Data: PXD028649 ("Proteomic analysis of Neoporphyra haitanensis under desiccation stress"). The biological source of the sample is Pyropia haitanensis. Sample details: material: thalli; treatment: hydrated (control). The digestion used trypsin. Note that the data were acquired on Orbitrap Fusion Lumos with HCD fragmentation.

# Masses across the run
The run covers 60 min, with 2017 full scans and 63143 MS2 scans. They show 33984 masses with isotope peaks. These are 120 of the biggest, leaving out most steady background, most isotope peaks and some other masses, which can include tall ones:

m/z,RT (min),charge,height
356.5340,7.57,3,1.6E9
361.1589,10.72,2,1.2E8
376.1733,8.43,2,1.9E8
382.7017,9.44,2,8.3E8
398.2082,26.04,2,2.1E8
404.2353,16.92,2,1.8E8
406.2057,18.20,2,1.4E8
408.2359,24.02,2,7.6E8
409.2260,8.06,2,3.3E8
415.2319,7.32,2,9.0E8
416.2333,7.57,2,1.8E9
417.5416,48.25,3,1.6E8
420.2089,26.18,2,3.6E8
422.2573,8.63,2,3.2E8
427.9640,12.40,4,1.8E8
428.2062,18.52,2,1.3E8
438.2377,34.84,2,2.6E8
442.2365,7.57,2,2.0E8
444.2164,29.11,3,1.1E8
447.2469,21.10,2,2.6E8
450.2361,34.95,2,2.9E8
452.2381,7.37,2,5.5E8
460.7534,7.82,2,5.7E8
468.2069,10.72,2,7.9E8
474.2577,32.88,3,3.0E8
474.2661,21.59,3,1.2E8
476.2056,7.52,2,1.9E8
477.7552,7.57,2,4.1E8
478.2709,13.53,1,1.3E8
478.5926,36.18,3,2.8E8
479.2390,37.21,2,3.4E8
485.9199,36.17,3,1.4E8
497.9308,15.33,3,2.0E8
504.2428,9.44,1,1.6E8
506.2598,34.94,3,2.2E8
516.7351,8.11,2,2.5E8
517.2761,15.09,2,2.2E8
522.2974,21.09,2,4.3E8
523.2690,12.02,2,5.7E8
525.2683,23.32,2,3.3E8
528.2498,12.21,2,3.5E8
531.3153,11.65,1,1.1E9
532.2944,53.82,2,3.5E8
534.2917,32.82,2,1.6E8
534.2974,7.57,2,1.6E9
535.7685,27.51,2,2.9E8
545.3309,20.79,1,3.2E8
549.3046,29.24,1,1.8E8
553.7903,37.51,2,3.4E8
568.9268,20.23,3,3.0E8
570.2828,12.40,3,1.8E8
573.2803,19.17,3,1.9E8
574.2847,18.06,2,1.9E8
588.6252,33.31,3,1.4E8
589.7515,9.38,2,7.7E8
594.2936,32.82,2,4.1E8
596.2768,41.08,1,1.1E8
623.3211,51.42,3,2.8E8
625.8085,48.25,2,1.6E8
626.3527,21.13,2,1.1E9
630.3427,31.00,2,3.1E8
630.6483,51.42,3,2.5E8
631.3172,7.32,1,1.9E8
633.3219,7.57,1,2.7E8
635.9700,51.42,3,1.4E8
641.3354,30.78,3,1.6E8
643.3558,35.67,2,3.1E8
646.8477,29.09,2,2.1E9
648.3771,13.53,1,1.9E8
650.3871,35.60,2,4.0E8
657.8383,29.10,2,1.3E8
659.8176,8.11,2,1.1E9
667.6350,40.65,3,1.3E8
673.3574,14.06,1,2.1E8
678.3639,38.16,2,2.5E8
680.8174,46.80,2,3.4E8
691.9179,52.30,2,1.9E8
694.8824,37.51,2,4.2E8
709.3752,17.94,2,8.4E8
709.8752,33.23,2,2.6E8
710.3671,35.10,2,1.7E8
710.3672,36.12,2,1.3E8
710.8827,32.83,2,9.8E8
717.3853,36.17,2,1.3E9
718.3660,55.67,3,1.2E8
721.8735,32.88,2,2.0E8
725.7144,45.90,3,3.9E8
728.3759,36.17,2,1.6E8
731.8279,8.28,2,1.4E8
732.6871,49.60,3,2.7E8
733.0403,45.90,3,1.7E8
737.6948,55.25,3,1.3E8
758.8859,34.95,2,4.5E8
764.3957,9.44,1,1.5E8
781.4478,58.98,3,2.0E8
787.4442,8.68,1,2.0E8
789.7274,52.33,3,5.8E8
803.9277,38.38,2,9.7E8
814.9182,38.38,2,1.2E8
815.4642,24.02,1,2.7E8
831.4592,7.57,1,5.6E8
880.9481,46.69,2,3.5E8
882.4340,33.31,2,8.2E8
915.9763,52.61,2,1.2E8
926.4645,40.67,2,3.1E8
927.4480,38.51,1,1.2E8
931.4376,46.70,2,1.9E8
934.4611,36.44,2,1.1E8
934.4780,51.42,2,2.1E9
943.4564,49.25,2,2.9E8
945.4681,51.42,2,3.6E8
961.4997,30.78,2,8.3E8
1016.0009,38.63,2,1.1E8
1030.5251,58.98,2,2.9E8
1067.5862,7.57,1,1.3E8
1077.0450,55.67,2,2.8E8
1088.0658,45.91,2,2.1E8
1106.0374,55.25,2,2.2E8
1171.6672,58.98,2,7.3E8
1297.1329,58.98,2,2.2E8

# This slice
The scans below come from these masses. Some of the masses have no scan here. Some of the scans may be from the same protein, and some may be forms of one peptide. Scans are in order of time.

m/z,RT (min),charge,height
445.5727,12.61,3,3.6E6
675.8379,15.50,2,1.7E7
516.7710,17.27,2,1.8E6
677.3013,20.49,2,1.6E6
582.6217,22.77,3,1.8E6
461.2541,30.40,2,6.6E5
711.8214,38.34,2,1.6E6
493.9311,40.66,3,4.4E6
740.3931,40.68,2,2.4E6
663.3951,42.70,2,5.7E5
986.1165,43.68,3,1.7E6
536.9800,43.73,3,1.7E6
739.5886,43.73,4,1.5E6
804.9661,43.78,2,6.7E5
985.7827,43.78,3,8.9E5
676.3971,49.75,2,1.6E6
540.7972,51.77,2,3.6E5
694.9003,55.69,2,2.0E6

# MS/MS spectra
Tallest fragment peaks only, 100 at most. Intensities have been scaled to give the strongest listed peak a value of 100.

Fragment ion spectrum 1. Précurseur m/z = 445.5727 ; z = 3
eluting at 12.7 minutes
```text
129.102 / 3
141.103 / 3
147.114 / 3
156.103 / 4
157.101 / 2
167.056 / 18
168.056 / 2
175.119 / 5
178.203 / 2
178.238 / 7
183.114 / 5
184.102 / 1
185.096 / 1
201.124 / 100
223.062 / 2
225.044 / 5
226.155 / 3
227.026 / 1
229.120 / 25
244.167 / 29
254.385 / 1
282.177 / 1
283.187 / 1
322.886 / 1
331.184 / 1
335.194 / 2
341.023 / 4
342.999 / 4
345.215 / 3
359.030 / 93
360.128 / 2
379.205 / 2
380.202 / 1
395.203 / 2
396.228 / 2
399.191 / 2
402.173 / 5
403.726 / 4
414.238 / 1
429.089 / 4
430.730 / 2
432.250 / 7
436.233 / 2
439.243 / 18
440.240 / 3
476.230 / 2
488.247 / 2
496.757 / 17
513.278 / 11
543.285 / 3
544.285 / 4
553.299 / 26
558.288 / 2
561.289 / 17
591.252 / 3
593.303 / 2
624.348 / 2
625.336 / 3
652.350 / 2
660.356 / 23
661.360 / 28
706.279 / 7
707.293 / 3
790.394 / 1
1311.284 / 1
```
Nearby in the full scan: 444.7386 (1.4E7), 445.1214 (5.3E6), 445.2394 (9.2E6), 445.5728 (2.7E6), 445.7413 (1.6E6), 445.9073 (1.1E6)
Fragment matches: 175.119 (y1 +R), 513.278 (y5), 335.194 (y6 2+ +R), 403.726 (y7 2+ +H), 439.243 (y8 2+ +A), 496.757 (y9 2+ +D), 553.299 (y10 2+ +L), 229.120 (b2 +DI), 652.350 (y6-NH3), 430.730 (y8-NH3 2+), 488.247 (y9-NH3 2+), 201.124 (a2)
Putative peptide: DILDAHRPPSGR as its M+1 isotope
Posterior probability: 0.99
From: Photosystem I P700 chlorophyll a apoprotein A2 (psaB, Q1XDK3, Pyropia yezoensis)

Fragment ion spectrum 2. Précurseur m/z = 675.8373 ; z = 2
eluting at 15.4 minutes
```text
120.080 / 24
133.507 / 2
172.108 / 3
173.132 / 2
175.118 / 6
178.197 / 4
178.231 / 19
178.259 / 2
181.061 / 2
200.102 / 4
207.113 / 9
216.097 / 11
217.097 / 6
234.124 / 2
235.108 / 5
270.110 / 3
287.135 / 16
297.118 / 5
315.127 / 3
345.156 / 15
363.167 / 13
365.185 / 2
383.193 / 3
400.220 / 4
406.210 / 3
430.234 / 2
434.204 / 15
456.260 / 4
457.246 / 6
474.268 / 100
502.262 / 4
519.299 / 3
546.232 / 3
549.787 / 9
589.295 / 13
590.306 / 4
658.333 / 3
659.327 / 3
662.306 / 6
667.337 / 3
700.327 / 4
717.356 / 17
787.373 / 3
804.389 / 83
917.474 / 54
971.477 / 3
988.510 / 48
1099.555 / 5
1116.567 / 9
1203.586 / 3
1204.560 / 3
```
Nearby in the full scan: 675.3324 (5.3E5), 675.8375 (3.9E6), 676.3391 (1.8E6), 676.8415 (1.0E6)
Fragment matches: 175.118 (y1 +R), 474.268 (y4 +PTT), 589.295 (y5 +D), 717.356 (y6 +Q), 804.389 (y7 +S), 917.474 (y8 +L), 988.510 (y9 +A), 1116.567 (y10 +Q), 1203.586 (y11 +S), 235.108 (b2 +FS), 363.167 (b3 +Q), 434.204 (b4 +A), 456.260 (y4-H2O), 457.246 (y4-NH3), 700.327 (y6-NH3), 971.477 (y9-NH3), 549.787 (y10-H2O 2+), 217.097 (b2-H2O), 345.156 (b3-H2O), 207.113 (a2), 406.210 (a4), 172.108 (internal QA-CO), 200.102 (internal QA), 216.097 (internal SQ), 287.135 (internal SQA), 400.220 (internal SQAL), 120.080 (immonium F)
Putative peptide: FSQALSQDPTTR
Posterior probability: 0.99
From: Photosystem I P700 chlorophyll a apoprotein A2 (psaB, Q1XDK3, Pyropia yezoensis)

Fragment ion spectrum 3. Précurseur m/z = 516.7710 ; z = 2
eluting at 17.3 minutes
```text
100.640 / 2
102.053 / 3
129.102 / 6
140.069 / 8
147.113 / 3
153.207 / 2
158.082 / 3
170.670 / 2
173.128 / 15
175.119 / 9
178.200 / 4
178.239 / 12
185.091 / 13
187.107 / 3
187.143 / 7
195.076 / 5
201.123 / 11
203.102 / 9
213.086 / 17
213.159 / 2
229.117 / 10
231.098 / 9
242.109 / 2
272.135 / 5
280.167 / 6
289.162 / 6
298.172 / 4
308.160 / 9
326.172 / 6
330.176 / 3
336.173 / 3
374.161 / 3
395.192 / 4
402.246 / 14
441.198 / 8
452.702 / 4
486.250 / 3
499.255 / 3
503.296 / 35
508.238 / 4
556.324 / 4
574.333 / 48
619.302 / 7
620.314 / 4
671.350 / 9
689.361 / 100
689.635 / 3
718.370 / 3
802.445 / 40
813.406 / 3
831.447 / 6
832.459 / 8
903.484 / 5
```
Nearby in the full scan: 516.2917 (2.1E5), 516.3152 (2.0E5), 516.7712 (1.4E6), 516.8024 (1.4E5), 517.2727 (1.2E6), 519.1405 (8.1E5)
Fragment matches: 175.119 (y1 +R), 289.162 (y2 +N), 402.246 (y3 +L), 503.296 (y4 +T), 574.333 (y5 +A), 689.361 (y6 +D), 802.445 (y7 +I), 903.484 (y8 +T), 231.098 (b2 +ET), 272.135 (y2-NH3), 556.324 (y5-H2O), 671.350 (y6-H2O), 336.173 (y6-H2O 2+), 213.086 (b2-H2O), 326.172 (b3-H2O), 441.198 (b4-H2O), 102.053 (a1), 203.102 (a2), 201.123 (internal ID-CO), 229.117 (internal ID)
Putative peptide: ETIDATLNR
Posterior probability: 0.99
From: Uncharacterized protein (I4F81_002242, A0ACC3BPU9, Pyropia yezoensis)

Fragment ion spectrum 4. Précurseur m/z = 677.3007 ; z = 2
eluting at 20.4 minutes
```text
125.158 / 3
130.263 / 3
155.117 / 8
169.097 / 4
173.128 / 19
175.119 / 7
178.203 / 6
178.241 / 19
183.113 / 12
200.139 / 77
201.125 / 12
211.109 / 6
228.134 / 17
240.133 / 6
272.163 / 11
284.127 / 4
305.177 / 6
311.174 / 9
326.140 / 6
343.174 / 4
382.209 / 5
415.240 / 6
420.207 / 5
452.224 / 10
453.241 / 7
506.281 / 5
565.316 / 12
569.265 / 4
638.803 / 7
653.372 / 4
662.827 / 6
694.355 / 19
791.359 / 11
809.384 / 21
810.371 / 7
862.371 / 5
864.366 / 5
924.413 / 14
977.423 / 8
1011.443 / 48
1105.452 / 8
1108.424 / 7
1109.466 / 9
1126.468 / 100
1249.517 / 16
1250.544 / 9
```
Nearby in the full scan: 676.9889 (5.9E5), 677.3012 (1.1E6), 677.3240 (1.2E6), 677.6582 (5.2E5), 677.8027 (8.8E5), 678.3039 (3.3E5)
Fragment matches: 175.119 (y1 +R), 452.224 (y3 +NY), 565.316 (y4 +I), 694.355 (y5 +E), 809.384 (y6 +D), 924.413 (y7 +D), 1011.443 (y8 +S), 1126.468 (y9 +D), 228.134 (b2 +NL), 211.109 (b2-NH3), 326.140 (b3-NH3), 200.139 (a2)
Putative peptide: NLDSDDEINYR
Posterior probability: 0.99
From: Uncharacterized protein (I4F81_002242, A0ACC3BPU9, Pyropia yezoensis)

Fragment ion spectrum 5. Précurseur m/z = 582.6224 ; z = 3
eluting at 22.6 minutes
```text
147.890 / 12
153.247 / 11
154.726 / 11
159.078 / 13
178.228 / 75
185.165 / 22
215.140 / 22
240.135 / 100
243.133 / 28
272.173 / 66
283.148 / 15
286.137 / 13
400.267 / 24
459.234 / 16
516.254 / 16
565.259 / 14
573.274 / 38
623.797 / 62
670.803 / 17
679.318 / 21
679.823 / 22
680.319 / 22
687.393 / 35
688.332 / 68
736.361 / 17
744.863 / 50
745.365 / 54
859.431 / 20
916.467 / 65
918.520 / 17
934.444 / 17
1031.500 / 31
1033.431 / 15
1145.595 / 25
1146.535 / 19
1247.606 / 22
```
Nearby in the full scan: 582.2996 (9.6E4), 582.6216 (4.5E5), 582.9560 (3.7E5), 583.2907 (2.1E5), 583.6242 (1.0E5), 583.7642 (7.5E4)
Fragment matches: 272.173 (y2 +PR), 400.267 (y3 +K), 916.467 (y8), 1031.500 (y9 +D), 516.254 (y9 2+), 573.274 (y10 2+ +N), 623.797 (y11 2+ +T), 744.863 (y13 2+ +LE), 159.078 (b2 +GT), 679.318 (y12-H2O 2+), 240.135 (b3-H2O), 215.140 (internal LE-CO), 243.133 (internal LE), 679.823 (y12-H2O 2+ isotope), 680.319 (y12-H2O 2+ 2nd isotope), 745.365 (y13 2+ isotope)
Putative peptide: GTVLETNDGGD[Methyl]SWKPR
Posterior probability: 0.70
Also possible: GTVLETNDGGDSWK[Methyl]PR, probability 0.10
Positional isomers that this scan does not fully resolve.
From: Uncharacterized protein (I4F81_002242, A0ACC3BPU9, Pyropia yezoensis), if the peptide is right

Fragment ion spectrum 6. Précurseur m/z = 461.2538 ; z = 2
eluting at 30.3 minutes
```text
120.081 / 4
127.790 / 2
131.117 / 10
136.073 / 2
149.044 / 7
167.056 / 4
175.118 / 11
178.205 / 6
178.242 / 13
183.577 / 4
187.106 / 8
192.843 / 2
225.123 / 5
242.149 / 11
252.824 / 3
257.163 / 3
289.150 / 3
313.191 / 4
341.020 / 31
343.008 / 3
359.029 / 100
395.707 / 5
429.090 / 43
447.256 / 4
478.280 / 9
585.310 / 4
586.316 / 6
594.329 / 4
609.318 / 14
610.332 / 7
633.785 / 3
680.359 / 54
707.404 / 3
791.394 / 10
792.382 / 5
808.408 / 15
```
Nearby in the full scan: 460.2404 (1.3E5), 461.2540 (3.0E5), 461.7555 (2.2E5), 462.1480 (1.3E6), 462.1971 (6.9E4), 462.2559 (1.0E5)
Fragment matches: 175.118 (y1 +R), 478.280 (y4 +GFV), 609.318 (y5 +M), 680.359 (y6 +A), 808.408 (y7 +Q), 242.149 (b2 +IQ), 313.191 (b3 +A), 257.163 (y2-NH3), 791.394 (y7-NH3), 225.123 (b2-NH3), 120.081 (immonium F)
Putative peptide: IQAMGFVR
Posterior probability: 0.99
From: Uncharacterized protein (I4F81_002242, A0ACC3BPU9, Pyropia yezoensis)

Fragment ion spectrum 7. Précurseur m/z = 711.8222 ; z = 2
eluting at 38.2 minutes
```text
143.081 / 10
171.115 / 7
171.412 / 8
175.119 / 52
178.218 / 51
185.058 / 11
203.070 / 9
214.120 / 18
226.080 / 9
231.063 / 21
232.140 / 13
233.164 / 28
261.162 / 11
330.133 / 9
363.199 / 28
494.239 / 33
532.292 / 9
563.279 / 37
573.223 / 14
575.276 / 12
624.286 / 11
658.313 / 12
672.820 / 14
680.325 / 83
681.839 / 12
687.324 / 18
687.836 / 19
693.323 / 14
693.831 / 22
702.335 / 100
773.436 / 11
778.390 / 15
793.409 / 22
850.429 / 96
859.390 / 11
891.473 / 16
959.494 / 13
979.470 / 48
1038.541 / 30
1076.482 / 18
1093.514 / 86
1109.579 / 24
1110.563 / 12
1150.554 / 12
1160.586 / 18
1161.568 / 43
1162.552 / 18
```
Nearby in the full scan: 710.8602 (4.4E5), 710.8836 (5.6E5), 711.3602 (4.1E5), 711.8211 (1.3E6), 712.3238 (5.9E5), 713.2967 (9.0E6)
Fragment matches: 175.119 (y1 +R), 363.199 (y3 +ST), 494.239 (y4 +M), 680.325 (y5 +W), 793.409 (y6 +L), 850.429 (y7 +G), 979.470 (y8 +E), 1093.514 (y9 +N), 231.063 (b2 +DD), 330.133 (b3 +V), 573.223 (b5 +NE), 1076.482 (y9-NH3), 203.070 (a2), 171.115 (internal GL), 214.120 (internal VN)
Putative peptide: DDVNEGLWMSTR
Posterior probability: 0.99
From: Uncharacterized protein (I4F81_002242, A0ACC3BPU9, Pyropia yezoensis)

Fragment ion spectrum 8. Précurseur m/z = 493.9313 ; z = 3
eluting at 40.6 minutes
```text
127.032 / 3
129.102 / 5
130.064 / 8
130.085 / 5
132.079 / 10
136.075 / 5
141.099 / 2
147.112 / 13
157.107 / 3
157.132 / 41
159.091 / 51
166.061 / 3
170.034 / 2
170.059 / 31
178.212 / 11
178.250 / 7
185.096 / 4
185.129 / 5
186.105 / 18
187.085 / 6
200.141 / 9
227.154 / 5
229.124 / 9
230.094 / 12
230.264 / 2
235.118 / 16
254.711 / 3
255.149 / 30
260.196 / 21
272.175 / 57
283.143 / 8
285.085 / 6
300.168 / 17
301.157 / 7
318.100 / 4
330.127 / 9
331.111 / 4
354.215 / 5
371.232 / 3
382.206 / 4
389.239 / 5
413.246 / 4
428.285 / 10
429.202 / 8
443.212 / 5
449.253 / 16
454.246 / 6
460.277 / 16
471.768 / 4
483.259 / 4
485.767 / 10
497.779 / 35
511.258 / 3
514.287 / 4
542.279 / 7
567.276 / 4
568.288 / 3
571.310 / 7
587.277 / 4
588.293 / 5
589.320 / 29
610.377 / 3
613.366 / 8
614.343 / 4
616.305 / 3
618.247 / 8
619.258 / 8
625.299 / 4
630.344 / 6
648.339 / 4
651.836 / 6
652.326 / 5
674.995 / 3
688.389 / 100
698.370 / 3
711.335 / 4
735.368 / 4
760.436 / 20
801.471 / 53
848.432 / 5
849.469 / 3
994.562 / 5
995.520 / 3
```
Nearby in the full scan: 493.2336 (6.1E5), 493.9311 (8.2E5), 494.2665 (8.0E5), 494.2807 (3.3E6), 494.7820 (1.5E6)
Fragment matches: 147.112 (y1 +K), 260.196 (y2 +L), 428.285 (y4 +PA), 613.366 (y6 +GQ), 760.436 (y7 +F), 449.253 (y8 2+ +H), 994.562 (y9 +P), 497.779 (y9 2+), 648.339 (y11 2+ +WD), 185.129 (b2 +AI), 129.102 (y1-H2O), 130.085 (y1-NH3), 157.132 (a2), 283.143 (internal GQP), 159.091 (immonium W)
Putative peptide: AIWDPHFGQPALK
Posterior probability: 0.99
From: Photosystem I P700 chlorophyll a apoprotein A2 (psaB, Q1XDK3, Pyropia yezoensis)

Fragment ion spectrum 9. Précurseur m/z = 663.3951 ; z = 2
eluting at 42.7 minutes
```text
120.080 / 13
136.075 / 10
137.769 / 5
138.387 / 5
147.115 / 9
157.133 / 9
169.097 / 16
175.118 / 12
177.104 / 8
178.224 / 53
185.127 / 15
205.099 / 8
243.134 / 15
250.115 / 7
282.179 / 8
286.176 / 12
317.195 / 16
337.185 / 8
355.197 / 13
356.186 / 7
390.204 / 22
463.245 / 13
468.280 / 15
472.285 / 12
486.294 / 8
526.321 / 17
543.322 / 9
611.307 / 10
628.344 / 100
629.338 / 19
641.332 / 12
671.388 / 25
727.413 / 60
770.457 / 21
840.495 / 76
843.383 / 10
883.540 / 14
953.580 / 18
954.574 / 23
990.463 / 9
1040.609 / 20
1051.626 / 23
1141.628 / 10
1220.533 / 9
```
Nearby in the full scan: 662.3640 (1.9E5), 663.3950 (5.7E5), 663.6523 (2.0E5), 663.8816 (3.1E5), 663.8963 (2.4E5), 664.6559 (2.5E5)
Fragment matches: 175.118 (y1 +R), 317.195 (y3 +AA), 628.344 (y6 +PVD), 727.413 (y7 +V), 840.495 (y8 +L), 953.580 (y9 +I), 1040.609 (y10 +S), 185.127 (b2 +LA), 286.176 (b3 +T), 486.294 (b5 +SI), 611.307 (y6-NH3), 355.197 (b4-H2O), 468.280 (b5-H2O), 157.133 (a2)
Putative peptide: LATSILVPVDAAR
Posterior probability: 0.99
From: Uncharacterized protein (I4F81_004422, A0ACC3BVA6, Pyropia yezoensis)

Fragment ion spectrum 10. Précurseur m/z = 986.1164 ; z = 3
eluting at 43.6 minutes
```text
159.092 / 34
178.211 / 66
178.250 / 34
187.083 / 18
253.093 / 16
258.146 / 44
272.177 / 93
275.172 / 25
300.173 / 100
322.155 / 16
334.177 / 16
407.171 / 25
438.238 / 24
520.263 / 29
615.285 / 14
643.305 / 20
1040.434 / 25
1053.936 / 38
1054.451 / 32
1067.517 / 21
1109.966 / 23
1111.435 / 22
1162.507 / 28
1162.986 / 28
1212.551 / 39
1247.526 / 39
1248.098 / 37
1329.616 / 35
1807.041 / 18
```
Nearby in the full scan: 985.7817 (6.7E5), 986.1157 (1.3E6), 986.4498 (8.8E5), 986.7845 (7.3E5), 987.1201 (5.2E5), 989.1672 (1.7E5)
Fragment matches: 275.172 (y2 +QK), 438.238 (y3 +Y), 1212.551 (y10), 1040.434 (y17 2+), 300.173 (b2 +IW), 520.263 (b4 +YG), 258.146 (y2-NH3), 272.177 (a2), 253.093 (internal HD), 334.177 (internal YGI), 407.171 (internal WYG), 159.092 (immonium W)
Putative peptide: IWYGIATAHDFESHDGMTEENLYQK as its M+1 isotope
Posterior probability: 0.90
From: Photosystem I P700 chlorophyll a apoprotein A2 (psaB, Q1XDK3, Pyropia yezoensis)

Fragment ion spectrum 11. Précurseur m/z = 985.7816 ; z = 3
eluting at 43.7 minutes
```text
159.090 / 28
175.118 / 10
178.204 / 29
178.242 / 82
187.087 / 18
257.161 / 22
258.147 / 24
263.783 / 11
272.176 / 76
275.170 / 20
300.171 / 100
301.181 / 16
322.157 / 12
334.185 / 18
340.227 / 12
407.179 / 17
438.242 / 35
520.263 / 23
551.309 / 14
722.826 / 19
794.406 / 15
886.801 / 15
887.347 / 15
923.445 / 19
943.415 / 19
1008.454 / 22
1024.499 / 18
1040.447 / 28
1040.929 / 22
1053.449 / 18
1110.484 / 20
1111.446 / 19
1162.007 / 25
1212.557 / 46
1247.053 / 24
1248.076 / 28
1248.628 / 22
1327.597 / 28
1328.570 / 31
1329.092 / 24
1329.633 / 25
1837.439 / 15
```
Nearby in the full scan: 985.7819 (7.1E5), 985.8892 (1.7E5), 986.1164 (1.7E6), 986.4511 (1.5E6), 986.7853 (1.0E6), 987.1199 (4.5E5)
Fragment matches: 275.170 (y2 +QK), 438.242 (y3 +Y), 551.309 (y4 +L), 794.406 (y6 +EN), 923.445 (y7 +E), 1024.499 (y8 +T), 1212.557 (y10 +GM), 1327.597 (y11 +D), 1040.447 (y17 2+), 1162.007 (y20 2+ +ATA), 1247.053 (y22 2+ +GI), 1328.570 (y23 2+ +Y), 300.171 (b2 +IW), 520.263 (b4 +YG), 257.161 (y2-H2O), 258.147 (y2-NH3), 272.176 (a2), 159.090 (immonium W)
Putative peptide: IWYGIATAHDFESHDGMTEENLYQK
Posterior probability: 0.99
From: Photosystem I P700 chlorophyll a apoprotein A2 (psaB, Q1XDK3, Pyropia yezoensis)

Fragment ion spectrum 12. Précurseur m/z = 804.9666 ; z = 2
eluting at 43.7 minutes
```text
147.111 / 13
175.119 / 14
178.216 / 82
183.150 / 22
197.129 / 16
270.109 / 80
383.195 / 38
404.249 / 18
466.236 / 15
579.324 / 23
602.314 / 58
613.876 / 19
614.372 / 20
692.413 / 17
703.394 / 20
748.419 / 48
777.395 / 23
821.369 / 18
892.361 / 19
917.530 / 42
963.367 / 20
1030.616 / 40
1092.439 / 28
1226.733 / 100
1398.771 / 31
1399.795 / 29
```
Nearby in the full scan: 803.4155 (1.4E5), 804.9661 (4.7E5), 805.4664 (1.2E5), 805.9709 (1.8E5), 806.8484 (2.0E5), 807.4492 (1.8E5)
Fragment matches: 147.111 (y1 +K), 404.249 (y3 +KE), 703.394 (y6 +ALD), 917.530 (y8 +IT), 1030.616 (y9 +L), 1226.733 (y11 +PV), 613.876 (y11 2+), 1398.771 (y13 +GD), 748.419 (y14 2+ +P), 383.195 (b4), 579.324 (b6 +PV), 183.150 (a2), 197.129 (internal PV), 270.109 (internal PGD), 614.372 (y11 2+ isotope)
Putative peptide: LPGDPVLITALDKEK
Posterior probability: 0.99
From: Uncharacterized protein (I4F81_002242, A0ACC3BPU9, Pyropia yezoensis)

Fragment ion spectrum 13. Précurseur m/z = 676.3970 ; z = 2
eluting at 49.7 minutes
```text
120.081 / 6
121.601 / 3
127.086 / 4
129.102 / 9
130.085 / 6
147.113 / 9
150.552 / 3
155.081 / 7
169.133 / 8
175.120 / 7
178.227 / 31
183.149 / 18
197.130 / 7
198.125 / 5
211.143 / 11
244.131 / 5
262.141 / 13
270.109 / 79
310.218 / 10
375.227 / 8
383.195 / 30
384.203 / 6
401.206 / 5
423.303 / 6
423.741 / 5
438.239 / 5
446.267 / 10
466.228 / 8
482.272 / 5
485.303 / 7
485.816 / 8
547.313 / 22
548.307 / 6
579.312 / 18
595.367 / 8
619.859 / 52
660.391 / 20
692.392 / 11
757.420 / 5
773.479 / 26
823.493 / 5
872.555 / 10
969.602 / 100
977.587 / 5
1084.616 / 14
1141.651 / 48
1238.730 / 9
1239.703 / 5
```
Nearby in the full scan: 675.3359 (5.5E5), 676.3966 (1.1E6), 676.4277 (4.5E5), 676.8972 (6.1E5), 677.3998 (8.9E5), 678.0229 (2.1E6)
Against scan 12, the neutral mass is about 257.14 Da lighter. Recurring here: scan 12's b4, b6 and y1. Shifted by that mass, divided by the ion's charge: scan 12's y8 to 660.391 (y6 here), y9 to 773.479 (y7 here), y11 to 969.602 (y9 here), y11 2+ to 485.303 (y9 2+ here), y13 to 1141.651 (y11 here).
Fragment matches: 147.113 (y1 +K), 262.141 (y2 +D), 375.227 (y3 +L), 446.267 (y4 +A), 547.313 (y5 +T), 660.391 (y6 +I), 773.479 (y7 +L), 872.555 (y8 +V), 969.602 (y9 +P), 485.303 (y9 2+), 1084.616 (y10 +D), 1141.651 (y11 +G), 619.859 (y12 2+ +P), 211.143 (b2 +LP), 383.195 (b4 +GD), 579.312 (b6 +PV), 692.392 (b7 +L), 129.102 (y1-H2O), 130.085 (y1-NH3), 244.131 (y2-H2O), 183.149 (a2), 127.086 (internal PG-CO), 155.081 (internal PG), 169.133 (internal PV-CO), 197.130 (internal PV), 270.109 (internal PGD), 401.206 (internal TALD), 466.228 (internal PGDPV)
Putative peptide: LPGDPVLITALDK
Posterior probability: 0.99
From: Uncharacterized protein (I4F81_002242, A0ACC3BPU9, Pyropia yezoensis)

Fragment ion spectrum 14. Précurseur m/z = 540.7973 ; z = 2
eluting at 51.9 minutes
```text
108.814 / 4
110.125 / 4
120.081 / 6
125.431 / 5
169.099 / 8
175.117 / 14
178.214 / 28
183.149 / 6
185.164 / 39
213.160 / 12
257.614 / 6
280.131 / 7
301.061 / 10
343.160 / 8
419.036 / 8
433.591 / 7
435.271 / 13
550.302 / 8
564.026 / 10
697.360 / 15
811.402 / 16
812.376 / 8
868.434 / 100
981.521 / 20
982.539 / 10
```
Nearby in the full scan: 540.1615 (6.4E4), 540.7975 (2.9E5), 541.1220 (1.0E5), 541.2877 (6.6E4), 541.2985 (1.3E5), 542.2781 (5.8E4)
Fragment matches: 175.117 (y1 +R), 435.271 (y3 +IF), 550.302 (y4 +D), 697.360 (y5 +F), 811.402 (y6 +N), 868.434 (y7 +G), 981.521 (y8 +L), 213.160 (b2 +VL), 185.164 (a2), 120.081 (immonium F)
Putative peptide: VLGNFDIFR
Posterior probability: 0.99
From: Uncharacterized protein (I4F81_004422, A0ACC3BVA6, Pyropia yezoensis)

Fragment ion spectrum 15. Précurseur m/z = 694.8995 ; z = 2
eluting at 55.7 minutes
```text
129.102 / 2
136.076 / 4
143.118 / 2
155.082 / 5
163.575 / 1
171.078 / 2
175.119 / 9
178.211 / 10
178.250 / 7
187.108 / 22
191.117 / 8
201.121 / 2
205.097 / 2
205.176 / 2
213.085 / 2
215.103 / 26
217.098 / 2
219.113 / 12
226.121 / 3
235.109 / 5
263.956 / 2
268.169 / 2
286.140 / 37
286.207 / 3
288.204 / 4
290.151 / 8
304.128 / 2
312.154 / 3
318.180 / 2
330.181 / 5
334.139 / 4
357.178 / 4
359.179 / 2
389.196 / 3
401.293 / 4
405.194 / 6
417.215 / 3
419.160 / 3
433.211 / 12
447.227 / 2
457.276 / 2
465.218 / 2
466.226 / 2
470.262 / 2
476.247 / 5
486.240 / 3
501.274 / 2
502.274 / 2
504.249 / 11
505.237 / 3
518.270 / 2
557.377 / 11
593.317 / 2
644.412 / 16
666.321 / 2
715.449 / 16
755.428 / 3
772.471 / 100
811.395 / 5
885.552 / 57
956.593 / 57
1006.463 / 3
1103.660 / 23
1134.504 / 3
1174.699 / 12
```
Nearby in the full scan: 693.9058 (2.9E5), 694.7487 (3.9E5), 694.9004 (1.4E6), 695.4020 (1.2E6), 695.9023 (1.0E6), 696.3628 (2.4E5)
Fragment matches: 175.119 (y1 +R), 288.204 (y2 +L), 401.293 (y3 +L), 557.377 (y5 +GV), 644.412 (y6 +S), 715.449 (y7 +A), 772.471 (y8 +G), 885.552 (y9 +L), 956.593 (y10 +A), 1103.660 (y11 +F), 1174.699 (y12 +A), 215.103 (b2 +DV), 286.140 (b3 +A), 433.211 (b4 +F), 504.249 (b5 +A), 486.240 (b5-H2O), 187.108 (a2), 191.117 (internal AF-CO), 219.113 (internal AF), 290.151 (internal AFA), 318.180 (internal VAF)
Putative peptide: DVAFALGASGVLLR
Posterior probability: 0.99
From: Uncharacterized protein (I4F81_002242, A0ACC3BPU9, Pyropia yezoensis)

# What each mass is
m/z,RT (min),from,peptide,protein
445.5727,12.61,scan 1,DILDAHRPPSGR as its M+1 isotope,psaB
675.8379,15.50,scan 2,FSQALSQDPTTR,psaB
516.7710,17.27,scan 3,ETIDATLNR,Uncharacterized protein (A0ACC3BPU9)
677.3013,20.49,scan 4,NLDSDDEINYR,Uncharacterized protein (A0ACC3BPU9)
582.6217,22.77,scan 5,GTVLETNDGGD[Methyl]SWKPR (uncertain),"Uncharacterized protein (A0ACC3BPU9), if the peptide is right"
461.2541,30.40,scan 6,IQAMGFVR,Uncharacterized protein (A0ACC3BPU9)
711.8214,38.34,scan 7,DDVNEGLWMSTR,Uncharacterized protein (A0ACC3BPU9)
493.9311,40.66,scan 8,AIWDPHFGQPALK,psaB
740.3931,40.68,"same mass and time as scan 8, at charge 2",AIWDPHFGQPALK,psaB
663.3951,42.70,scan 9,LATSILVPVDAAR,Uncharacterized protein (A0ACC3BVA6)
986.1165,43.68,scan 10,IWYGIATAHDFESHDGMTEENLYQK as its M+1 isotope,psaB
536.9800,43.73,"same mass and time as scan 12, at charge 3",LPGDPVLITALDKEK,Uncharacterized protein (A0ACC3BPU9)
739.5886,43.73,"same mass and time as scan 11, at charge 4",IWYGIATAHDFESHDGMTEENLYQK,psaB
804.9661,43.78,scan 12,LPGDPVLITALDKEK,Uncharacterized protein (A0ACC3BPU9)
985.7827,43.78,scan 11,IWYGIATAHDFESHDGMTEENLYQK,psaB
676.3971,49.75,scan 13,LPGDPVLITALDK,Uncharacterized protein (A0ACC3BPU9)
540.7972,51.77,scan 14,VLGNFDIFR,Uncharacterized protein (A0ACC3BVA6)
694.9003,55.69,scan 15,DVAFALGASGVLLR,Uncharacterized protein (A0ACC3BPU9)

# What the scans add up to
- Scans 1, 2, 8, 10 and 11: 4 peptides of Photosystem I P700 chlorophyll a apoprotein A2 (psaB, Q1XDK3, Pyropia yezoensis). These scans cover residues 8-19, 21-45, 90-102 and 303-314 of its 734 residues.
- Scans 3, 4, 6, 7, 12, 13 and 15: 7 peptides of Uncharacterized protein (I4F81_002242, A0ACC3BPU9, Pyropia yezoensis). These scans cover residues 185-195, 234-248, 274-282, 340-359 and 445-458 of its 464 residues. Scan 5 may belong here too.
- Scans 9 and 14: 2 peptides of Uncharacterized protein (I4F81_004422, A0ACC3BVA6, Pyropia yezoensis). These scans cover residues 137-145 and 748-760 of its 793 residues.